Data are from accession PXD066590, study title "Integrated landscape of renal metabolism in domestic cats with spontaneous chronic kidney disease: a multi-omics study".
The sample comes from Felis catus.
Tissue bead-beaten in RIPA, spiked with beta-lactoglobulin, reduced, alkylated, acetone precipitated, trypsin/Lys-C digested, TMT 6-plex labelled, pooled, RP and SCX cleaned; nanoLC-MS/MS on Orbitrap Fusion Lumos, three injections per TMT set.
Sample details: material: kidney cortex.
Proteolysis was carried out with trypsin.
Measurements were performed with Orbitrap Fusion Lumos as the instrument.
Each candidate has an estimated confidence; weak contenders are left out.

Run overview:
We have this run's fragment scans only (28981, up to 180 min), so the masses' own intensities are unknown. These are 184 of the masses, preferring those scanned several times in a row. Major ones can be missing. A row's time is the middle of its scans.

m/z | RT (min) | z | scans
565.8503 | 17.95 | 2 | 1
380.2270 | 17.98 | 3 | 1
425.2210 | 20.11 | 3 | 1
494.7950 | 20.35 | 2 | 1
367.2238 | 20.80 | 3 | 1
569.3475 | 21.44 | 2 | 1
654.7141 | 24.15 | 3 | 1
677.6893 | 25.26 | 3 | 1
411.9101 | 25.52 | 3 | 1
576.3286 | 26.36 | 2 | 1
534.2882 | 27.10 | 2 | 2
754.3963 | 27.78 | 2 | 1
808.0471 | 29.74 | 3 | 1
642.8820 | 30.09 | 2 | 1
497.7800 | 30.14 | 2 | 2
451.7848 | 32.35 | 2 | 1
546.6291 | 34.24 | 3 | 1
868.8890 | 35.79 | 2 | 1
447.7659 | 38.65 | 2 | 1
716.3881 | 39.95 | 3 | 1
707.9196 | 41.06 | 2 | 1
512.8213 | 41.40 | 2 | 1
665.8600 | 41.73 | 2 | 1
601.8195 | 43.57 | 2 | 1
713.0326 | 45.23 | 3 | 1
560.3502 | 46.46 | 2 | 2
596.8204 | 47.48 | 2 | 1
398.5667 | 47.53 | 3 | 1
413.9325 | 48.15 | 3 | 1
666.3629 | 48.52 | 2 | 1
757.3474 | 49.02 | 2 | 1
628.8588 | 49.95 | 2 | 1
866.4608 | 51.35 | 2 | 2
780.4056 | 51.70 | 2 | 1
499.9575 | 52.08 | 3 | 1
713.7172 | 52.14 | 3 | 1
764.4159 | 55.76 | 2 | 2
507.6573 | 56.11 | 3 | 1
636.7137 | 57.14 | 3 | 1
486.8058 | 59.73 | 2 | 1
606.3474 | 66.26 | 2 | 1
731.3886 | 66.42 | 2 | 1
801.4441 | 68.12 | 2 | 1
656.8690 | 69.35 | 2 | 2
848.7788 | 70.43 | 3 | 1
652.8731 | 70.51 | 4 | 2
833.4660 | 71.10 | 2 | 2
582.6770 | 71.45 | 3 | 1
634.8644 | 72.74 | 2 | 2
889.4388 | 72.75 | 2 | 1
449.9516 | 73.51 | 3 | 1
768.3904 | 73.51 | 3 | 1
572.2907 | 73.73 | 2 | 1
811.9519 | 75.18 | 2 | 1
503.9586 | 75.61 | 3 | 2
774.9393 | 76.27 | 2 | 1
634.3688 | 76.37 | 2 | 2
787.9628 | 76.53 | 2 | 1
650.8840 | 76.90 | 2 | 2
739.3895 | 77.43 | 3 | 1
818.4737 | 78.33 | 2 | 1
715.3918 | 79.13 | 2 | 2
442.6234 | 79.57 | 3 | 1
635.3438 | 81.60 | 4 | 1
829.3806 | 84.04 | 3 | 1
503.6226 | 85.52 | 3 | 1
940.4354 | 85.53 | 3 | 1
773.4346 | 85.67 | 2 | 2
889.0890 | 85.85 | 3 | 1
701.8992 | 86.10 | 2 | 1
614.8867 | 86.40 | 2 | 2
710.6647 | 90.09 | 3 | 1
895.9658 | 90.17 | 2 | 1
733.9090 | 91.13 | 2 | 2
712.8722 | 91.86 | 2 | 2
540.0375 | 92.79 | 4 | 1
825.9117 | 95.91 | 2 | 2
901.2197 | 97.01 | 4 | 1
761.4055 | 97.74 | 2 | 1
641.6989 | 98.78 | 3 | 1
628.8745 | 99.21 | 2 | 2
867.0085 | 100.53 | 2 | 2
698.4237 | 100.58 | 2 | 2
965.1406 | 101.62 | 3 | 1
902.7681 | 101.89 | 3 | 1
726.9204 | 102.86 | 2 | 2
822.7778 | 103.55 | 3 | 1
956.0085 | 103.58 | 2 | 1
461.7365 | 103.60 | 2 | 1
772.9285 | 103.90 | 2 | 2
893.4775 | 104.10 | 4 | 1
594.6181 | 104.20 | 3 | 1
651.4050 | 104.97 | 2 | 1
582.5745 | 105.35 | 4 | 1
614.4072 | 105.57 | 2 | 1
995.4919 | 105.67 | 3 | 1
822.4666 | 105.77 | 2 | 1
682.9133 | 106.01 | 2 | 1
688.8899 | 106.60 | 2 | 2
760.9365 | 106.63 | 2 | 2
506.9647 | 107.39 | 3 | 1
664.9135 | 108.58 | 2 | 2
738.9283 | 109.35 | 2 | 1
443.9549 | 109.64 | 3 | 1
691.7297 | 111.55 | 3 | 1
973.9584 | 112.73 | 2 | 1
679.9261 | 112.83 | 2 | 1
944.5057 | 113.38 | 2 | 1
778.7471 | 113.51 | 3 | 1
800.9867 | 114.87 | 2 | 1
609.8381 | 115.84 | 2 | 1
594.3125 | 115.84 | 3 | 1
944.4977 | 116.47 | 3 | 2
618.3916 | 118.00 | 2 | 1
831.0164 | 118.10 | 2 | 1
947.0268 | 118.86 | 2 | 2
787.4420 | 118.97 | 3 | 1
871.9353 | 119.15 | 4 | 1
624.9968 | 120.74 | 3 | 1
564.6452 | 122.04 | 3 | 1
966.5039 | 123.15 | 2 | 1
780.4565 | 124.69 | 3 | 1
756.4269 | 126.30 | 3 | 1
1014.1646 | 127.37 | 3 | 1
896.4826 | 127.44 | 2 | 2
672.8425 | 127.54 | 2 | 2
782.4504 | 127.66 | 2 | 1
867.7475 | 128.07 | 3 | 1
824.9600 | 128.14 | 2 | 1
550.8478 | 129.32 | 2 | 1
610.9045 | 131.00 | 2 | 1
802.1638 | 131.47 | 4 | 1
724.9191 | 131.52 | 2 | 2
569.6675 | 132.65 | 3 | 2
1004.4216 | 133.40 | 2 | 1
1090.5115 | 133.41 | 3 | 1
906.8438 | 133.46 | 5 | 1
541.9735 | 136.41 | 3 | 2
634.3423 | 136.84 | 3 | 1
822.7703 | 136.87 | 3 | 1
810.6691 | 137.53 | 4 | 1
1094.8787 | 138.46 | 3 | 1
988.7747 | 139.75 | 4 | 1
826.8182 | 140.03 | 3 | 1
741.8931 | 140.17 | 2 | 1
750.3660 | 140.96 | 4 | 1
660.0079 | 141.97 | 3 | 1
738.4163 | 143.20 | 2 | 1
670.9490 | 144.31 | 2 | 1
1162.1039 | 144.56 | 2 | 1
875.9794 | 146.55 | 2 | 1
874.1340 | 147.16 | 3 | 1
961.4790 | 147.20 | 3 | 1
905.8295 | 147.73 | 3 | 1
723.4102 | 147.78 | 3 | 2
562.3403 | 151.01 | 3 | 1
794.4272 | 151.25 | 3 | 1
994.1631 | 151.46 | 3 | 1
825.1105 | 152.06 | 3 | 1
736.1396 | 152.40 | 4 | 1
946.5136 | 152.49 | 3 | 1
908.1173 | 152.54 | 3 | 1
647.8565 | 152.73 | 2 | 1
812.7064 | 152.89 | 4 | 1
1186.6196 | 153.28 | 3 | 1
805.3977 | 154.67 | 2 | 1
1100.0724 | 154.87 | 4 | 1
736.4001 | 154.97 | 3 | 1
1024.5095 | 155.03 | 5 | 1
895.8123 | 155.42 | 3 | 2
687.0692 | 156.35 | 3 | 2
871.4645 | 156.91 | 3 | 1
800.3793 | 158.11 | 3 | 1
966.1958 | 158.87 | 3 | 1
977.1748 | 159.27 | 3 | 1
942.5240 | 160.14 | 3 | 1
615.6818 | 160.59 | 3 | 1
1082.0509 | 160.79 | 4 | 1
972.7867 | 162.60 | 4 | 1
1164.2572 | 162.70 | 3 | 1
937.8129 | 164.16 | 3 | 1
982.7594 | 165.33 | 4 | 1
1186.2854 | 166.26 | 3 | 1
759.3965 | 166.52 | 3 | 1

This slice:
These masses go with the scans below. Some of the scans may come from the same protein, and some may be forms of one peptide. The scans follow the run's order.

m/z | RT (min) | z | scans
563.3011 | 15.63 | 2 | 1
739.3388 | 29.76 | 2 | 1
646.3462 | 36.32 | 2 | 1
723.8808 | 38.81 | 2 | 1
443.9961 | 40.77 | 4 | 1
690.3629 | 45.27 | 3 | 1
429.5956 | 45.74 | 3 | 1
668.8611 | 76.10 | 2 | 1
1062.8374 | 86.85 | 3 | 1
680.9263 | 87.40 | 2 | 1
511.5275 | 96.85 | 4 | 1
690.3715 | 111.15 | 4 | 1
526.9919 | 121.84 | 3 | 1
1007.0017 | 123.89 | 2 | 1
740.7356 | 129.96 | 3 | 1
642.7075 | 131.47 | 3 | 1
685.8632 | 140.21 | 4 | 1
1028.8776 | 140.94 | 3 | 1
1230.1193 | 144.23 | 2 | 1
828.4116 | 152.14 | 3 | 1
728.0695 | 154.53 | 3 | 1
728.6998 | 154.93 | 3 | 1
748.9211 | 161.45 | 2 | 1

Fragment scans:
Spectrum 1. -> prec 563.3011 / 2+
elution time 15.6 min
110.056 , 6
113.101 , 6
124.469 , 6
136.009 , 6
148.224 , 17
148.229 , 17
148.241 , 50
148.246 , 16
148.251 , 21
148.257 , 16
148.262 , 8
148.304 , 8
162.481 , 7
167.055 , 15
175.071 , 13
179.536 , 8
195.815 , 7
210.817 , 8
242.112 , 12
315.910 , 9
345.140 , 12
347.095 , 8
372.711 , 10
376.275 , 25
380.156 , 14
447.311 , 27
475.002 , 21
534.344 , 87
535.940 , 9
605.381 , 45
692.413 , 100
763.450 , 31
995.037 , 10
Peak annotations: none made
Best candidate: none found

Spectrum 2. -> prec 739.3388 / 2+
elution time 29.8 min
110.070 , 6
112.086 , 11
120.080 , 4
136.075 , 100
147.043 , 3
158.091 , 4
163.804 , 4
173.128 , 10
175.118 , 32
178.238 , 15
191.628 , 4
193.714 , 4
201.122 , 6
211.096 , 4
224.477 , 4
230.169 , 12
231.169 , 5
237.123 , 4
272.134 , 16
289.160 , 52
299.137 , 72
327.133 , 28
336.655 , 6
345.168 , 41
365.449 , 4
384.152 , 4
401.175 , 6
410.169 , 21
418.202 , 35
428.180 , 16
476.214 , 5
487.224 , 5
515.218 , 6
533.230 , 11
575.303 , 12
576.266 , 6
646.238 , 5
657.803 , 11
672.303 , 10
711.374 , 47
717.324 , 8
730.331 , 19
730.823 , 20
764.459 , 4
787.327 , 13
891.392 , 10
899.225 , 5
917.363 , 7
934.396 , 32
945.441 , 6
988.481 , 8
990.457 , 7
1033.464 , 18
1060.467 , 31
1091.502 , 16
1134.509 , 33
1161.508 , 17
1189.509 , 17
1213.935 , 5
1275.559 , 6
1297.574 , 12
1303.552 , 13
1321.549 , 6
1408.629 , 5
Peak annotations: 175.118 [y1], 289.160 [y2], 418.202 [y3], 533.230 [y4], 345.168 [y5++], 476.214 [y7++], 657.803 [y10++], 327.133 [b2], 428.180 [b3], 945.441 [b7], 1060.467 [b8], 1189.509 [b9], 1303.552 [b10], 158.091 [y1-NH3], 272.134 [y2-NH3], 401.175 [y3-NH3], 515.218 [y4-H2O], 672.303 [y5-NH3], 336.655 [y5-NH3++], 787.327 [y6-NH3], 934.396 [y7-NH3], 1033.464 [y8-NH3], 1134.509 [y9-NH3], 1297.574 [y10-NH3], 410.169 [b3-H2O], 299.137 [a2], 1161.508 [a9], 1275.559 [a10], 730.331 [p-H2O++], 730.823 [p-NH3++], 173.128 [internal TV-CO], 201.122 [internal TV], 112.086 [imm. R-NH3], 120.080 [imm. F], 136.075 [imm. Y]
Best candidate: YYTVFDRDENR (99%)
From: Cathepsin D (A0ABI7W5T3)

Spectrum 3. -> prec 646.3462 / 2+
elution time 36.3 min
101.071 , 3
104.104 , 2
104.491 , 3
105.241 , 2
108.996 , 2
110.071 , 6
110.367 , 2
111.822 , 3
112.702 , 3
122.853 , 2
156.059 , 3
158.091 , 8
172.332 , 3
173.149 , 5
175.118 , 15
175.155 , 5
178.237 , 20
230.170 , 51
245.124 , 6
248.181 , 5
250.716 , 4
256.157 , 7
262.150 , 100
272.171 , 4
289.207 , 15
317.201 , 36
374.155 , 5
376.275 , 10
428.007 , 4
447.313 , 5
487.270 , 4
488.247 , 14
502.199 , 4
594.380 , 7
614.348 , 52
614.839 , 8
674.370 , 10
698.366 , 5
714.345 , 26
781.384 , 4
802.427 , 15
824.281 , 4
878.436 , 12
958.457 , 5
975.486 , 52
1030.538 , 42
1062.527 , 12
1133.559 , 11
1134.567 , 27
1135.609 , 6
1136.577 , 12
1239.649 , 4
Peak annotations: 175.118 [y1], 262.150 [y2], 781.384 [y6], 878.436 [y7], 975.486 [y8], 488.247 [y8++], 317.201 [b1], 674.370 [b4], 802.427 [b5], 1030.538 [b7], 158.091 [y1-NH3], 245.124 [y2-NH3], 958.457 [y8-NH3], 289.207 [a1], 714.345 [internal PPYQLD], 101.071 [imm. Q], 230.170 [whole tag]
Best candidate: (tmt)-SPPYQLDSR (99%)
From: Ig-like domain-containing protein (BCAM, A0ABI7Y6U1)

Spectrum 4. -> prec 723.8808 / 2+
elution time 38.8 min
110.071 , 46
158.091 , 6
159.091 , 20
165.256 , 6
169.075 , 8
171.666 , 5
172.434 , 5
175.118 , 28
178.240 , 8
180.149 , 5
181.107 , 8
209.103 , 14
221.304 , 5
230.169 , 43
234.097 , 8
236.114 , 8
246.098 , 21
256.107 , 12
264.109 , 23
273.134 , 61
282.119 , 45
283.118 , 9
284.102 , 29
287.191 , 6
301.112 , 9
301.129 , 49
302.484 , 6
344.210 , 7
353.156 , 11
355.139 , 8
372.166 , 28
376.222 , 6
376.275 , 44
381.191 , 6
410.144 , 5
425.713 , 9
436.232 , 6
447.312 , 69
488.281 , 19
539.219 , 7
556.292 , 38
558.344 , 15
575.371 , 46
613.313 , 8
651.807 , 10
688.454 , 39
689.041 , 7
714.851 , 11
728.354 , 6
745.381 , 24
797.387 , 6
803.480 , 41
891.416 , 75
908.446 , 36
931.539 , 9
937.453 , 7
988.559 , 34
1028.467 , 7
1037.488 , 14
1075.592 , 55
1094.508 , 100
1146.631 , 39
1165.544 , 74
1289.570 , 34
Peak annotations: none made
Best candidate: unassigned

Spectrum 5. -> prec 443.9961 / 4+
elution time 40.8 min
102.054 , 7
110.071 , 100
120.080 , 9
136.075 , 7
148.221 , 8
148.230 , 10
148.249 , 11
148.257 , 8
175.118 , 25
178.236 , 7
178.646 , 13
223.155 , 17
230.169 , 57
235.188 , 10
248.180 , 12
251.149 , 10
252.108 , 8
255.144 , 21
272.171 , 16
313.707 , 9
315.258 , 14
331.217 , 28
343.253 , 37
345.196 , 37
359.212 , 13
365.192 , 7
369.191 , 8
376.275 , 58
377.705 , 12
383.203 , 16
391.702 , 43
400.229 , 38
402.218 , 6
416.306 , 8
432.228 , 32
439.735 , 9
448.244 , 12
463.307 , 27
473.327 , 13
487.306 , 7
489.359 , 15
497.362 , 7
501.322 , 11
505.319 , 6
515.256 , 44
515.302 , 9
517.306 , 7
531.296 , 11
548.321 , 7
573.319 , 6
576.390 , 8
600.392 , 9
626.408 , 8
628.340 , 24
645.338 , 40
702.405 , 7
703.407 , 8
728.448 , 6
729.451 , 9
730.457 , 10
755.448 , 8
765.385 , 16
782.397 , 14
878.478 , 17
Peak annotations: 175.118 [y1], 272.171 [y2], 400.229 [y3], 515.256 [y4], 628.340 [y5], 383.203 [y6++], 878.478 [y7], 345.196 [b1], 432.228 [b2], 531.296 [b3], 645.338 [b4], 782.397 [b5], 391.702 [b5++], 448.244 [b6++], 573.319 [b8++], 255.144 [y2-NH3], 439.735 [p-NH3++++], 223.155 [internal HI-CO], 251.149 [internal HI], 252.108 [internal NH], 365.192 [internal NHI], 110.071 [imm. H], 230.169 [whole tag]
Best candidate: (tmt)-N(deam)SVNHIIHIDQPR (99%)
From: Neprilysin (MME, A0ABI7WS94)

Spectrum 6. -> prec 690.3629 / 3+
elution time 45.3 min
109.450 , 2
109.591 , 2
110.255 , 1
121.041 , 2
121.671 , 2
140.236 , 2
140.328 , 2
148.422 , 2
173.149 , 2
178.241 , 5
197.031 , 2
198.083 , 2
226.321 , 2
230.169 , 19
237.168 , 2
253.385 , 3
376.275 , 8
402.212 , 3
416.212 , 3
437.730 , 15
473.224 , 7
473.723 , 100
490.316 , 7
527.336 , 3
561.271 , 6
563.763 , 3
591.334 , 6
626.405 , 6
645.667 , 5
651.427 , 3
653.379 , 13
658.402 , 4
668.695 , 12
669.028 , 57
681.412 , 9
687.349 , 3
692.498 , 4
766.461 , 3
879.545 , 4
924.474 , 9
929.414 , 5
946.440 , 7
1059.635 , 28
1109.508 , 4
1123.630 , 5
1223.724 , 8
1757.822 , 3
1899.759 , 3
Peak annotations: 376.275 [y1], 490.316 [y2], 653.379 [y3], 766.461 [y4], 879.545 [y5], 1123.630 [y7], 561.271 [b3], 416.212 [b5++], 946.440 [b6], 473.723 [b6++], 1059.635 [y7-CH4SO], 929.414 [b6-NH3], 669.028 [p-CH4SO+++], 230.169 [whole tag]
Best candidate: (tmt)-SEDRNDPM(ox)LLYNK(tmt) (99%)
From: Neprilysin (MME, A0ABI7WS94)

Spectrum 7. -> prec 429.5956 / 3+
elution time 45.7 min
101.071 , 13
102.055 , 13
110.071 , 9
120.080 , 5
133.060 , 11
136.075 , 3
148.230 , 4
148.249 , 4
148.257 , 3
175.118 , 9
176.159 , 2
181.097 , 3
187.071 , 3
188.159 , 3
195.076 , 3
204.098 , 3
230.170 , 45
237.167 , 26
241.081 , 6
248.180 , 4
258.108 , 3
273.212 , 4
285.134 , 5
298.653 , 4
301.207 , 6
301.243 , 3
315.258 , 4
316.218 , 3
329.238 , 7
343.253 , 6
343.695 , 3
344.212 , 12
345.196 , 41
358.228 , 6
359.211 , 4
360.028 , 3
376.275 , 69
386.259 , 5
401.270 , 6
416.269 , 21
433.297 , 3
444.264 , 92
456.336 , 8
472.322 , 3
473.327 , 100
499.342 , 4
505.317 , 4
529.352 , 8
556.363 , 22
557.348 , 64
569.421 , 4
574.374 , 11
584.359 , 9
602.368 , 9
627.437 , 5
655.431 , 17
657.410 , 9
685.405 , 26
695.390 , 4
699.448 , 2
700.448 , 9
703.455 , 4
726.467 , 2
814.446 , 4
Peak annotations: 376.275 [y1], 473.327 [y2], 237.167 [y2++], 602.368 [y3], 345.196 [b1], 444.264 [b2], 557.348 [b3], 685.405 [b4], 814.446 [b5], 584.359 [y3-H2O], 416.269 [a2], 529.352 [a3], 657.410 [a4], 258.108 [internal QE], 101.071 [imm. Q], 102.055 [imm. E], 230.170 [whole tag]
Best candidate: (tmt)-DVLQEPK(tmt) (98%)
From: Neprilysin (MME, A0ABI7WS94)

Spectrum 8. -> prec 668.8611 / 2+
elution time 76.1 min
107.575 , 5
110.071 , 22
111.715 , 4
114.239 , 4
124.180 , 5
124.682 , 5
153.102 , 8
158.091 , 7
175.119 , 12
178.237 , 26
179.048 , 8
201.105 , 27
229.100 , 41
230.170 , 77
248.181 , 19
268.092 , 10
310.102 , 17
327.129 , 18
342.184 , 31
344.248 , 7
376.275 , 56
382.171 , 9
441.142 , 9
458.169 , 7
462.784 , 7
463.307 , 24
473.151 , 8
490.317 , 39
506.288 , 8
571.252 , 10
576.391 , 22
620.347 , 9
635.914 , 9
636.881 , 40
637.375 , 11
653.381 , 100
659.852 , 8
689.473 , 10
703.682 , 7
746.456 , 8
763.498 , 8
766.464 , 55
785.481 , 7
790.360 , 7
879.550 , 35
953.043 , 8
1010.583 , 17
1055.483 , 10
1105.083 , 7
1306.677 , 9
Relative to scan 6, the neutral mass is about 732.36 Da lighter. Shared peaks include that scan's y1, y2, y3, y4 and y5.
Peak annotations: 376.275 [y1], 490.317 [y2], 653.381 [y3], 766.464 [y4], 879.550 [y5], 1010.583 [y6], 327.129 [b3], 458.169 [b4], 571.252 [b5], 310.102 [b3-NH3], 441.142 [b4-NH3], 659.852 [p-H2O++], 201.105 [internal PM-CO], 229.100 [internal PM], 342.184 [internal PML], 230.170 [whole tag]
Best candidate: NDPMLLYNK(tmt) (99%)
From: Neprilysin (MME, A0ABI7WS94)

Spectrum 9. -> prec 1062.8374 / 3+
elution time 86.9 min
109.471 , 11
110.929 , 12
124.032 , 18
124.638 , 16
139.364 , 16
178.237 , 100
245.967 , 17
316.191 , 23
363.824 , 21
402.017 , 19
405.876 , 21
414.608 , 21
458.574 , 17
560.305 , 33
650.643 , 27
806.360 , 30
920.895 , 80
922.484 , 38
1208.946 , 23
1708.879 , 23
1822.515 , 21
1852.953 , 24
Peak annotations: 922.484 [y6], 560.305 [b6++], 806.360 [b10++], 920.895 [b12++]
Best candidate: (tmt)-K(tmt)DNSTDC(cam)C(cam)GDNDPIDVC(cam)EIGSK(tmt) (60%)
From: inorganic diphosphatase (PPA2, A0ABI7ZF46), if the peptide is right

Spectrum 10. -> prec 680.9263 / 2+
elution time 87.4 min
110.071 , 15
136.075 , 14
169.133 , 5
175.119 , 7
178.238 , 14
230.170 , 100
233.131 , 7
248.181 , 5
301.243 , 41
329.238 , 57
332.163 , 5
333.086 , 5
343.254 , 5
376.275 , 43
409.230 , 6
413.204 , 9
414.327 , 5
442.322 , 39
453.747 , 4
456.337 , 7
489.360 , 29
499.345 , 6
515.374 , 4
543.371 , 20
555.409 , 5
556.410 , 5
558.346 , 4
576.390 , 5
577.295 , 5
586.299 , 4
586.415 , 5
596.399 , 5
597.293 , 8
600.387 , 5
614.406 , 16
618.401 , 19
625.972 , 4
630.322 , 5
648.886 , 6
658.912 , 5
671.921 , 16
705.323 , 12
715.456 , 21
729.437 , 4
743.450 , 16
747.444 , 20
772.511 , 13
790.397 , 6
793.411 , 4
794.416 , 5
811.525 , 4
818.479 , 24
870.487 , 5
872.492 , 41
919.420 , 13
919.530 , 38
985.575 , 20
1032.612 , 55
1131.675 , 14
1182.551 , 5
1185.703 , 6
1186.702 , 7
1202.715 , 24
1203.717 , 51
Peak annotations: 376.275 [y1], 489.360 [y2], 618.401 [y3], 747.444 [y4], 818.479 [y5], 919.530 [y6], 1032.612 [y7], 329.238 [b1], 442.322 [b2], 543.371 [b3], 614.406 [b4], 743.450 [b5], 872.492 [b6], 985.575 [b7], 600.387 [y3-H2O], 729.437 [y4-H2O], 596.399 [b4-H2O], 301.243 [a1], 414.327 [a2], 515.374 [a3], 586.415 [a4], 715.456 [a5], 671.921 [p-H2O++], 230.170 [whole tag]
Best candidate: (tmt)-VLTAEELK(tmt) (99%)
From: Arginine--tRNA ligase, cytoplasmic (WWC1, A0ABI7YVE8)

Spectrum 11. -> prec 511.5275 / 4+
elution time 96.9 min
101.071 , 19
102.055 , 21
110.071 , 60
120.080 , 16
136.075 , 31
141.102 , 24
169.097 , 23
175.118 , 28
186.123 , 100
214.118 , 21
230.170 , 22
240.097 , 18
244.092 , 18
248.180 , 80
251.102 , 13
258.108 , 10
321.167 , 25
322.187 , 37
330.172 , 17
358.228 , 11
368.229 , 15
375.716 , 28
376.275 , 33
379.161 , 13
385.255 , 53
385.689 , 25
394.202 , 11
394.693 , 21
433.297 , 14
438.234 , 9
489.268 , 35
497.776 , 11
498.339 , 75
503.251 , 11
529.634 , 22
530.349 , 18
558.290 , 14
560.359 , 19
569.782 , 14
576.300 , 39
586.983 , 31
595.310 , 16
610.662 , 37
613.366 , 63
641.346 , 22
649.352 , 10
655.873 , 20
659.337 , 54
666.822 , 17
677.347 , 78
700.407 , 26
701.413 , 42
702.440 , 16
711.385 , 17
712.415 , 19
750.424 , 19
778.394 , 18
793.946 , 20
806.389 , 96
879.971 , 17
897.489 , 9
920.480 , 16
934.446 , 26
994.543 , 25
Peak annotations: 175.118 [y1], 385.255 [y3], 498.339 [y4], 613.366 [y5], 750.424 [y6], 375.716 [y6++], 897.489 [y7], 994.543 [y8], 497.776 [y8++], 368.229 [y3-NH3], 244.092 [internal AGD], 110.071 [imm. H], 120.080 [imm. F], 136.075 [imm. Y], 230.170 [whole tag]
Best candidate: (tmt)-NVAGDYISPFHDIPLR (90%)
From: inorganic diphosphatase (PPA2, A0ABI7ZF46)

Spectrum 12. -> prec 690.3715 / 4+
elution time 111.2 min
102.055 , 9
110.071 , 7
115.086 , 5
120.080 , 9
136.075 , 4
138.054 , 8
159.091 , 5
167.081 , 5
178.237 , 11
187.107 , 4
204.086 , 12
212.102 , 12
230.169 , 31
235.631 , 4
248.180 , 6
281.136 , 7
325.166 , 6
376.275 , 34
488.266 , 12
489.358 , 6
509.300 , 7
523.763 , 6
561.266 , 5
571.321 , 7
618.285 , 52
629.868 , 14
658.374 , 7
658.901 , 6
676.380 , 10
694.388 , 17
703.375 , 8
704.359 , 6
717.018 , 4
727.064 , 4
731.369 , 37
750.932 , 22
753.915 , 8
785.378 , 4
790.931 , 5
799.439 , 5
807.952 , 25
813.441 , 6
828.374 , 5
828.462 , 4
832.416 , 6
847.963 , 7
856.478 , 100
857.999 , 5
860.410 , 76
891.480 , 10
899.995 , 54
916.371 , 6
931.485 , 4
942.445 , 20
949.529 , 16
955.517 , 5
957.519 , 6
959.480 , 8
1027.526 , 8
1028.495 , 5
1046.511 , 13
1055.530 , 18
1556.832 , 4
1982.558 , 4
Peak annotations: 376.275 [y1], 489.358 [y2], 509.300 [y6++], 629.868 [y8++], 694.388 [y9++], 750.932 [y10++], 807.952 [y11++], 856.478 [y12++], 571.321 [y12+++], 899.995 [y13++], 949.529 [y14++], 561.266 [b3], 618.285 [b4], 731.369 [b5], 860.410 [b6], 959.480 [b7], 1046.511 [b8], 799.439 [y11-NH3++], 847.963 [y12-NH3++], 891.480 [y13-NH3++], 942.445 [b7-NH3], 1028.495 [b8-H2O], 703.375 [a5], 832.416 [a6], 931.485 [a7], 187.107 [internal VS], 212.102 [internal PN], 102.055 [imm. E], 230.169 [whole tag]
Best candidate: (tmt)-NC(cam)GGLEVSPNLEQLREENLK(tmt) at M+1 (99%)
From: Arginine--tRNA ligase, cytoplasmic (WWC1, A0ABI7YVE8)

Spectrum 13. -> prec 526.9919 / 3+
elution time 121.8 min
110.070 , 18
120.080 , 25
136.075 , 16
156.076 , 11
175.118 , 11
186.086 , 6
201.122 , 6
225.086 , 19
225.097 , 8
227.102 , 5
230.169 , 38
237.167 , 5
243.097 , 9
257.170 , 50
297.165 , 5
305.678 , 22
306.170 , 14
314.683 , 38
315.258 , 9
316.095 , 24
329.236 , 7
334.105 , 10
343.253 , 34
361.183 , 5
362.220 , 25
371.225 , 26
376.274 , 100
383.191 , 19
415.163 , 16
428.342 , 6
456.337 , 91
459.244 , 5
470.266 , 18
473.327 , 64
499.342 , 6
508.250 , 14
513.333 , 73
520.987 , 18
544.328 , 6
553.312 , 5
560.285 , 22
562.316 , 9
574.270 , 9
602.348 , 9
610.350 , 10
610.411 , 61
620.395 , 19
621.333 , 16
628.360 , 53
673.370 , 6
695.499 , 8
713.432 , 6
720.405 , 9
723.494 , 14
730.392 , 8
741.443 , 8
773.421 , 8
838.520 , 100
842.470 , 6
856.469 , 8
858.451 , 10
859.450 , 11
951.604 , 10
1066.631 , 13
Peak annotations: 376.274 [y1], 513.333 [y2], 257.170 [y2++], 628.360 [y3], 314.683 [y3++], 741.443 [y4], 371.225 [y4++], 856.469 [y5], 562.316 [y8++], 343.253 [b1], 456.337 [b2], 610.411 [b4], 723.494 [b5], 838.520 [b6], 951.604 [b7], 1066.631 [b8], 602.348 [b9++], 306.170 [y3-NH3++], 553.312 [y8-H2O++], 610.350 [y9-NH3++], 315.258 [a1], 428.342 [a2], 695.499 [a5], 520.987 [p-H2O+++], 383.191 [internal PGLD], 110.070 [imm. H], 230.169 [whole tag]
Best candidate: (tmt)-LLPGLDLN(deam)HK(tmt) (99%)
From: Neprilysin (MME, A0ABI7WS94)

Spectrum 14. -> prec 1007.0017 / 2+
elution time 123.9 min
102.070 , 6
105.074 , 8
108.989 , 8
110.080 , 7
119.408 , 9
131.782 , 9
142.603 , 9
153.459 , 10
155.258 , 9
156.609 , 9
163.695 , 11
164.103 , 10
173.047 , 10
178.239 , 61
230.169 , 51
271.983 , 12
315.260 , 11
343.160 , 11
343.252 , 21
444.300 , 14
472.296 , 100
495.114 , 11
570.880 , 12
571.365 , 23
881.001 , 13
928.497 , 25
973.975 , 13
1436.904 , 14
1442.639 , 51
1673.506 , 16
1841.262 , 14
Peak annotations: 1442.639 [y13], 343.252 [b1], 472.296 [b2], 571.365 [b3], 928.497 [b6], 315.260 [a1], 444.300 [a2], 343.160 [internal EVN], 230.169 [whole tag]
Best candidate: (tmt)-LEVPMEVNSAGYMTSR (85%)
From: Ig-like domain-containing protein (BCAM, A0ABI7Y6U1)

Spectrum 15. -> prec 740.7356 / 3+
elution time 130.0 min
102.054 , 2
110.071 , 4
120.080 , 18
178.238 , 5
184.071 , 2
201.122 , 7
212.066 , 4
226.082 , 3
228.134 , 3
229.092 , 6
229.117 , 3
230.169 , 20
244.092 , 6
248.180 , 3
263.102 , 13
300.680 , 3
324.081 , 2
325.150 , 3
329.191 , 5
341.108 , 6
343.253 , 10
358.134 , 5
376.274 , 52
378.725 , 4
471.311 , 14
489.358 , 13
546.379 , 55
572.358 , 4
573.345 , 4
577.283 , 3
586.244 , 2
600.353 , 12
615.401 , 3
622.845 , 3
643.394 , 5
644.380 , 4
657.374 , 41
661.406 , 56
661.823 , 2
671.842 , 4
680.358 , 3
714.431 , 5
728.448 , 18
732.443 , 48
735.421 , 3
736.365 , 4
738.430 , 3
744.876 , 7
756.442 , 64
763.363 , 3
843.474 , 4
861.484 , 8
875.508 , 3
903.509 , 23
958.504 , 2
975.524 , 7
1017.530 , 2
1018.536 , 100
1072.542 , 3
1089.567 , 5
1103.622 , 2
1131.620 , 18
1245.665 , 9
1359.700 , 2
Peak annotations: 376.274 [y1], 489.358 [y2], 546.379 [y3], 661.406 [y4], 732.443 [y5], 861.484 [y6], 975.524 [y7], 1089.567 [y8], 343.253 [b1], 471.311 [b2], 600.353 [b3], 657.374 [b4], 756.442 [b5], 903.509 [b6], 1018.536 [b7], 1131.620 [b8], 1245.665 [b9], 1359.700 [b10], 643.394 [y4-H2O], 644.380 [y4-NH3], 843.474 [y6-H2O], 958.504 [y7-NH3], 1072.542 [y8-NH3], 738.430 [b5-H2O], 572.358 [a3], 728.448 [a5], 1103.622 [a8], 201.122 [internal DI-CO], 226.082 [internal NE-H2O], 228.134 [internal IN], 229.092 [internal NN], 229.117 [internal DI], 244.092 [internal NE], 263.102 [internal FD], 358.134 [internal NNE], 102.054 [imm. E], 120.080 [imm. F], 230.169 [whole tag]
Best candidate: (tmt)-IQEGVFDINNEAN(deam)GIK(tmt) (99%)
From: RAB2A, member RAS oncogene family (ATP5MC3, A0ABI7WBV7)

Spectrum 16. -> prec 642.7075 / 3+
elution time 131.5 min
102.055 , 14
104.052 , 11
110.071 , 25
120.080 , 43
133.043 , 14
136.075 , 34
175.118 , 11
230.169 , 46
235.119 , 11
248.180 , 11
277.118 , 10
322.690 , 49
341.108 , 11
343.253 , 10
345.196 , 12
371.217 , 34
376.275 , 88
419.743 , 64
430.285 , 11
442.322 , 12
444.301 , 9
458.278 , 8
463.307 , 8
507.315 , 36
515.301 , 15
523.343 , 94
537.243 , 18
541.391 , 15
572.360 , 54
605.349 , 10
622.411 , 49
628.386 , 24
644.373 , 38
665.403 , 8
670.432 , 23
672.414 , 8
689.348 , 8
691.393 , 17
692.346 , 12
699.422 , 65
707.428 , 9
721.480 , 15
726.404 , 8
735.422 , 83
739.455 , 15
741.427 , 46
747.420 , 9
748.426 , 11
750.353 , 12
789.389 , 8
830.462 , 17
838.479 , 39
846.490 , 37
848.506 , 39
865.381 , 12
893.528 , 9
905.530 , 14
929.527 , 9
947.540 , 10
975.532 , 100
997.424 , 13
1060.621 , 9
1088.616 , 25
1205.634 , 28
Peak annotations: 376.275 [y1], 523.343 [y2], 622.411 [y3], 721.480 [y4], 893.528 [y6], 444.301 [b2], 572.360 [b3], 735.422 [b4], 848.506 [b5], 905.530 [b6], 1205.634 [b9], 707.428 [a4], 120.080 [imm. F], 136.075 [imm. Y], 230.169 [whole tag]
Best candidate: (tmt)-TLQYLGQGDVVFK(tmt) (99%)
From: Small ribosomal subunit protein mS25 (MRPS25, A0ABI7WR01)
Further peaks fit a co-eluting peptide: (tmt)-DLGLAFEIPPHMK(tmt) [z=3] - 458.278 [b2], 507.315 [y2], 515.301 [b3], 628.386 [b4], 644.373 [y3], 699.422 [b5], 741.427 [y4], 838.479 [y5], 846.490 [b6], 975.532 [b7], 1088.616 [b8]

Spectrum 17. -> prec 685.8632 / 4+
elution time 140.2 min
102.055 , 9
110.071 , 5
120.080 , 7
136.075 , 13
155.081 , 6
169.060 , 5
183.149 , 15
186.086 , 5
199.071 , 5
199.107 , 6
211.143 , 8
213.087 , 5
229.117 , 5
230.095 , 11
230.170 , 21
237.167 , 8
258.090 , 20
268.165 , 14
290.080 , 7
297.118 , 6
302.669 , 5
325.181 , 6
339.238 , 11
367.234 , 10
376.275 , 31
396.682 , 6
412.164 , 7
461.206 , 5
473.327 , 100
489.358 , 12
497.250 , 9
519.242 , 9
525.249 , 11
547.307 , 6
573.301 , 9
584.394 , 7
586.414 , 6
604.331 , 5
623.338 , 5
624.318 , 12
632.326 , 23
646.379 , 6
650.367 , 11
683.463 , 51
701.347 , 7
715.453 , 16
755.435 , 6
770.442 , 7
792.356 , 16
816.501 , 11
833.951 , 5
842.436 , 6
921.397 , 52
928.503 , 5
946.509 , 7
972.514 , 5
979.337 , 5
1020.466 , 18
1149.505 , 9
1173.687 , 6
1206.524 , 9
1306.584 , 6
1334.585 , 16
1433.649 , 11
Peak annotations: 376.275 [y1], 473.327 [y2], 237.167 [y2++], 586.414 [y3], 683.463 [y4], 519.242 [b2], 632.326 [b3], 792.356 [b4], 921.397 [b5], 1020.466 [b6], 1149.505 [b7], 1206.524 [b8], 1334.585 [b9], 1433.649 [b10], 604.331 [a3], 1306.584 [a9], 155.081 [internal PG], 183.149 [internal PL-CO], 186.086 [internal GQ], 211.143 [internal PL], 229.117 [internal EV], 230.095 [internal PC(cam)-CO], 258.090 [internal PC(cam)], 268.165 [internal PGL], 290.080 [internal C(cam)E], 367.234 [internal PGLV], 412.164 [internal PC(cam)PG], 525.249 [internal PC(cam)PGL], 624.318 [internal PC(cam)PGLV], 102.055 [imm. E], 230.170 [whole tag]
Best candidate: (tmt)-EC(cam)IC(cam)EVEGQVPC(cam)PGLVPLPK(tmt) at M+1 (99%)
From: Small ribosomal subunit protein mS25 (MRPS25, A0ABI7WR01)

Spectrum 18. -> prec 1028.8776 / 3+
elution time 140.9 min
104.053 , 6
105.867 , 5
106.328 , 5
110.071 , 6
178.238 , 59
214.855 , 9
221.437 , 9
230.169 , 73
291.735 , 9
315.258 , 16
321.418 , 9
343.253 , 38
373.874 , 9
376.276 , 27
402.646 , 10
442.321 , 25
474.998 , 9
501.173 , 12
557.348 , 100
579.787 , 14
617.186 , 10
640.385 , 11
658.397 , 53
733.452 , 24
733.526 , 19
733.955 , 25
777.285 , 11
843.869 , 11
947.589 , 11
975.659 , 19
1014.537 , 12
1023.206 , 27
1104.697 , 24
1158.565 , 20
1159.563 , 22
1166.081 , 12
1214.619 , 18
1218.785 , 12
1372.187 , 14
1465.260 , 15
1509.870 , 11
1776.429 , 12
Peak annotations: 376.276 [y1], 733.526 [y2], 975.659 [y4], 1104.697 [y5], 733.452 [y8++], 343.253 [b1], 442.321 [b2], 557.348 [b3], 658.397 [b4], 1158.565 [b8], 640.385 [b4-H2O], 315.258 [a1], 1023.206 [p-NH3+++], 501.173 [internal PC(cam)NE], 104.053 [imm. M], 230.169 [whole tag], 733.955 [y8++ iso1], 1159.563 [b8 iso1]
Best candidate: (tmt)-IVDTPC(cam)NEMNTDTFLEEIK(tmt)K(tmt) (99%)
From: t-SNARE coiled-coil homology domain-containing protein (A0ABI7WK06)

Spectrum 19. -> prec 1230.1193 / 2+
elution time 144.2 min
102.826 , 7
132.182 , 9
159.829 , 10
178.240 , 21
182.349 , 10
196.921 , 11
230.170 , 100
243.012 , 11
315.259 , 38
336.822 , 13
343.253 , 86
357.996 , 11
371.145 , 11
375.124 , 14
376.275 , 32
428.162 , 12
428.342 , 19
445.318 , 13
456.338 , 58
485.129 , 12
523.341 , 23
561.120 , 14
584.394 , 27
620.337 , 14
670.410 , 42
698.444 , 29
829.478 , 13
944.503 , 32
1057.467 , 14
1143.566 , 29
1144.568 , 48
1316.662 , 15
Peak annotations: 376.275 [y1], 523.341 [y2], 670.410 [y3], 1143.566 [y7], 343.253 [b1], 456.338 [b2], 584.394 [b3], 698.444 [b4], 829.478 [b5], 944.503 [b6], 1316.662 [b10], 315.259 [a1], 428.342 [a2], 230.170 [whole tag]
Best candidate: (tmt)-LIQNMDATAEPC(cam)TDFFK(tmt) (99%)
From: Neprilysin (MME, A0ABI7WS94)

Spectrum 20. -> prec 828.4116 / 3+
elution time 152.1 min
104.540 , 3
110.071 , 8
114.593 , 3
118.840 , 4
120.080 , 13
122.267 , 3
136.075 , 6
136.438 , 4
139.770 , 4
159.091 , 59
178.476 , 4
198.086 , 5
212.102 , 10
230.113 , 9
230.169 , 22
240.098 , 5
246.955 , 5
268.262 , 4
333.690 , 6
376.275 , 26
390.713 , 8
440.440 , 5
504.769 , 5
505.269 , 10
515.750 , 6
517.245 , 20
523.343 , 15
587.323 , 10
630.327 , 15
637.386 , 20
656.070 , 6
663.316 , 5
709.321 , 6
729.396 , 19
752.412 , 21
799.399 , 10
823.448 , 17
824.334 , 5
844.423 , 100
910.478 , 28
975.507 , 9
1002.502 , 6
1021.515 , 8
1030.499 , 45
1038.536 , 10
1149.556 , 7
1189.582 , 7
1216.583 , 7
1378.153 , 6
Peak annotations: 376.275 [y1], 523.343 [y2], 637.386 [y3], 752.412 [y4], 823.448 [y5], 910.478 [y6], 1038.536 [y7], 517.245 [b3], 630.327 [b4], 729.396 [b5], 844.423 [b6], 1030.499 [b7], 1216.583 [b8], 1021.515 [y7-NH3], 1002.502 [a7], 212.102 [internal TQ-H2O], 230.113 [internal TQ], 120.080 [imm. F], 159.091 [imm. W], 230.169 [whole tag]
Best candidate: (tmt)-DGDLVDWWTQQSAN(deam)NFK(tmt) (98%)
From: Neprilysin (MME, A0ABI7WS94)

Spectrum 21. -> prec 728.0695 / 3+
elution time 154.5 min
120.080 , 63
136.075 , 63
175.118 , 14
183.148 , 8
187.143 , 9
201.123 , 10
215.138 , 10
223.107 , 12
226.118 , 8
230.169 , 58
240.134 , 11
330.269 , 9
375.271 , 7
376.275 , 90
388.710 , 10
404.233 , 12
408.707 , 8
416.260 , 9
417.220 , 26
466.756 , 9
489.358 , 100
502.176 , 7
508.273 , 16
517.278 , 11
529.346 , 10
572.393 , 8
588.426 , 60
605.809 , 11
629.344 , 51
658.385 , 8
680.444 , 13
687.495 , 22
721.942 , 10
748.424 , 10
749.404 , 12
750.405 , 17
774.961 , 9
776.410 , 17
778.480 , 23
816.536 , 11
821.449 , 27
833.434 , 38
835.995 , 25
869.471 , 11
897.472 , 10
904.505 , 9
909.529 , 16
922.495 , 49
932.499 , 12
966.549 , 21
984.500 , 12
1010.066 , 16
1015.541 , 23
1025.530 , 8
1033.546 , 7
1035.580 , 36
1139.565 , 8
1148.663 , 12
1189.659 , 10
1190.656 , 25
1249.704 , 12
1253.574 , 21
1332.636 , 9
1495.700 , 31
Peak annotations: 376.275 [y1], 489.358 [y2], 588.426 [y3], 687.495 [y4], 816.536 [y5], 721.942 [y10++], 778.480 [y11++], 835.995 [y12++], 909.529 [y13++], 966.549 [y14++], 1010.066 [y15++], 1253.574 [b10], 1495.700 [b12], 223.107 [a2], 120.080 [imm. F], 136.075 [imm. Y], 230.169 [whole tag]
Best candidate: YSNFDILRDELEVVLK(tmt) (99%)
From: Neprilysin (MME, A0ABI7WS94)

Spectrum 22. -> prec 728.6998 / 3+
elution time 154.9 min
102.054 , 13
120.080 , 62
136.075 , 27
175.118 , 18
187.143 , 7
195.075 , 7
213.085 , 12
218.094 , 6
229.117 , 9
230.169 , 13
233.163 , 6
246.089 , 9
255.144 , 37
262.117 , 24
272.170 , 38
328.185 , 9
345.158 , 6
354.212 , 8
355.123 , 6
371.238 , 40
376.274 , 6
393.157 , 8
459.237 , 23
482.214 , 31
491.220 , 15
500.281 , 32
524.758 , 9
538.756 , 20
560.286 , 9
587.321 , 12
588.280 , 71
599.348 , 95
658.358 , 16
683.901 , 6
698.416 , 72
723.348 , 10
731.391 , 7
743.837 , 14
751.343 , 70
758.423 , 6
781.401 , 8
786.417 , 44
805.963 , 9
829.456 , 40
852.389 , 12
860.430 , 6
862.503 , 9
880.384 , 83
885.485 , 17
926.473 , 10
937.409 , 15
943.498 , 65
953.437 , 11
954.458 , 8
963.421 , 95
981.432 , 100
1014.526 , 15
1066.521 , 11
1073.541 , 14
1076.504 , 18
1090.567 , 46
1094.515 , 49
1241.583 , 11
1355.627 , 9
Peak annotations: 175.118 [y1], 272.170 [y2], 371.238 [y3], 500.281 [y4], 599.348 [y5], 698.416 [y6], 829.456 [y7], 943.498 [y8], 1090.567 [y9], 459.237 [b2], 588.280 [b3], 751.343 [b4], 880.384 [b5], 981.432 [b6], 1094.515 [b7], 1241.583 [b8], 1355.627 [b9], 255.144 [y2-NH3], 354.212 [y3-NH3], 926.473 [y8-NH3], 1073.541 [y9-NH3], 963.421 [b6-H2O], 1076.504 [b7-H2O], 560.286 [a3], 723.348 [a4], 852.389 [a5], 953.437 [a6], 1066.521 [a7], 218.094 [internal NM-CO], 229.117 [internal VE], 246.089 [internal NM], 262.117 [internal FN], 328.185 [internal VVE], 345.158 [internal NMV], 393.157 [internal FNM], 102.054 [imm. E], 120.080 [imm. F], 136.075 [imm. Y], 230.169 [whole tag]
Best candidate: (tmt)-NDEYETLFNMVVEVPR (99%)
From: inorganic diphosphatase (PPA2, A0ABI7ZF46)

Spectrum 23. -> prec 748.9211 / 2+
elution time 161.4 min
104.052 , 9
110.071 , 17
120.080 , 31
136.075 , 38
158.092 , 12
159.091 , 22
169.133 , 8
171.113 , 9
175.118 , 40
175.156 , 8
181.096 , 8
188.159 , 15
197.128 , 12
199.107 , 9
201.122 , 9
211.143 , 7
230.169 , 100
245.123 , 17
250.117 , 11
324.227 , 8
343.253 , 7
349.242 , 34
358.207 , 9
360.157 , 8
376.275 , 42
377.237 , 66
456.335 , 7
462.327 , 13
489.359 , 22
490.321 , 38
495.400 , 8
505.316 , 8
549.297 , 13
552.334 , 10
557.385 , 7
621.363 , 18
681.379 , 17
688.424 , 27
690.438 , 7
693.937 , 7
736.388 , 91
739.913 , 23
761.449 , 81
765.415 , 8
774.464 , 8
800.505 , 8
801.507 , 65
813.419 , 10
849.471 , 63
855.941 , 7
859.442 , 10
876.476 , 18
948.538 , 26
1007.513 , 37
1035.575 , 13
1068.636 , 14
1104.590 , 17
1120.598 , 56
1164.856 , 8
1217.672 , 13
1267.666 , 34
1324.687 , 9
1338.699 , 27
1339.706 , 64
Peak annotations: 175.118 [y1], 549.297 [y5], 761.449 [y7], 876.476 [y8], 1007.513 [y9], 1120.598 [y10], 377.237 [b1], 490.321 [b2], 621.363 [b3], 736.388 [b4], 849.471 [b5], 948.538 [b6], 1035.575 [b7], 158.092 [y1-NH3], 245.123 [y2-NH3], 358.207 [y3-NH3], 859.442 [y8-NH3], 1104.590 [b8-H2O], 1217.672 [b9-H2O], 349.242 [a1], 462.327 [a2], 739.913 [p-H2O++], 201.122 [internal SL], 360.157 [internal IMD], 104.052 [imm. M], 120.080 [imm. F], 230.169 [whole tag]
Best candidate: (tmt)-FIMDLVSSLSR (99%)
From: Neprilysin (MME, A0ABI7WS94)

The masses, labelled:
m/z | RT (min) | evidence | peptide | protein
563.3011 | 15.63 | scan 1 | unknown | -
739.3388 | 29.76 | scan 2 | YYTVFDRDENR | Cathepsin D (A0ABI7W5T3)
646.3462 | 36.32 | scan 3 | (tmt)-SPPYQLDSR | BCAM
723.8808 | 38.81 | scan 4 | unknown | -
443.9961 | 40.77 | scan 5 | (tmt)-N(deam)SVNHIIHIDQPR | MME
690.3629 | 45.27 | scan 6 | (tmt)-SEDRNDPM(ox)LLYNK(tmt) | MME
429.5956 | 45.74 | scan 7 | (tmt)-DVLQEPK(tmt) | MME
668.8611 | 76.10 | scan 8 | NDPMLLYNK(tmt) | MME
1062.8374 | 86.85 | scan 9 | (tmt)-K(tmt)DNSTDC(cam)C(cam)GDNDPIDVC(cam)EIGSK(tmt) (uncertain) | PPA2, if the peptide is right
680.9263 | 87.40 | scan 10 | (tmt)-VLTAEELK(tmt) | WWC1
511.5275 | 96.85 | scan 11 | (tmt)-NVAGDYISPFHDIPLR | PPA2
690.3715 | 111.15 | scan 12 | (tmt)-NC(cam)GGLEVSPNLEQLREENLK(tmt) at M+1 | WWC1
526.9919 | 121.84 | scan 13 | (tmt)-LLPGLDLN(deam)HK(tmt) | MME
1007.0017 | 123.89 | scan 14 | (tmt)-LEVPMEVNSAGYMTSR | BCAM
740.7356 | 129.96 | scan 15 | (tmt)-IQEGVFDINNEAN(deam)GIK(tmt) | ATP5MC3
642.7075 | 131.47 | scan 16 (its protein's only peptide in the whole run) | (tmt)-TLQYLGQGDVVFK(tmt) | MRPS25 (rests on one peptide)
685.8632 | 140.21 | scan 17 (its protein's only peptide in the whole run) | (tmt)-EC(cam)IC(cam)EVEGQVPC(cam)PGLVPLPK(tmt) at M+1 | MRPS25 (rests on one peptide)
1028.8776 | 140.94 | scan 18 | (tmt)-IVDTPC(cam)NEMNTDTFLEEIK(tmt)K(tmt) | t-SNARE coiled-coil homology domain-containing protein (A0ABI7WK06)
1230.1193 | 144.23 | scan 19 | (tmt)-LIQNMDATAEPC(cam)TDFFK(tmt) | MME
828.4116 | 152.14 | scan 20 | (tmt)-DGDLVDWWTQQSAN(deam)NFK(tmt) | MME
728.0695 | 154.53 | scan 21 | YSNFDILRDELEVVLK(tmt) | MME
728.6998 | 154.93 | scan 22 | (tmt)-NDEYETLFNMVVEVPR | PPA2
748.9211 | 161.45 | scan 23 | (tmt)-FIMDLVSSLSR | MME

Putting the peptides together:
- Scans 3 and 14: 2 peptides of Ig-like domain-containing protein (BCAM, A0ABI7Y6U1). These scans cover residues 92-100 and 185-200 of its 621 residues.
- Scans 5, 6, 7, 8, 13, 19, 20, 21 and 23: 9 peptides of Neprilysin (MME, A0ABI7WS94). These scans cover residues 68-84, 103-125, 210-222, 289-301, 374-384, 599-615 and 673-682 of its 749 residues.
- Scans 10 and 12: 2 peptides of Arginine--tRNA ligase, cytoplasmic (WWC1, A0ABI7YVE8). These scans cover residues 1180-1199 and 1634-1641 of its 1809 residues.
- Scans 11 and 22: 2 peptides of inorganic diphosphatase (PPA2, A0ABI7ZF46). These scans cover residues 60-75 and 91-106 of its 342 residues. Scan 9 may belong here too.
- Scans 16 and 17: 2 peptides of Small ribosomal subunit protein mS25 (MRPS25, A0ABI7WR01). These scans cover residues 12-24 and 190-209 of its 225 residues.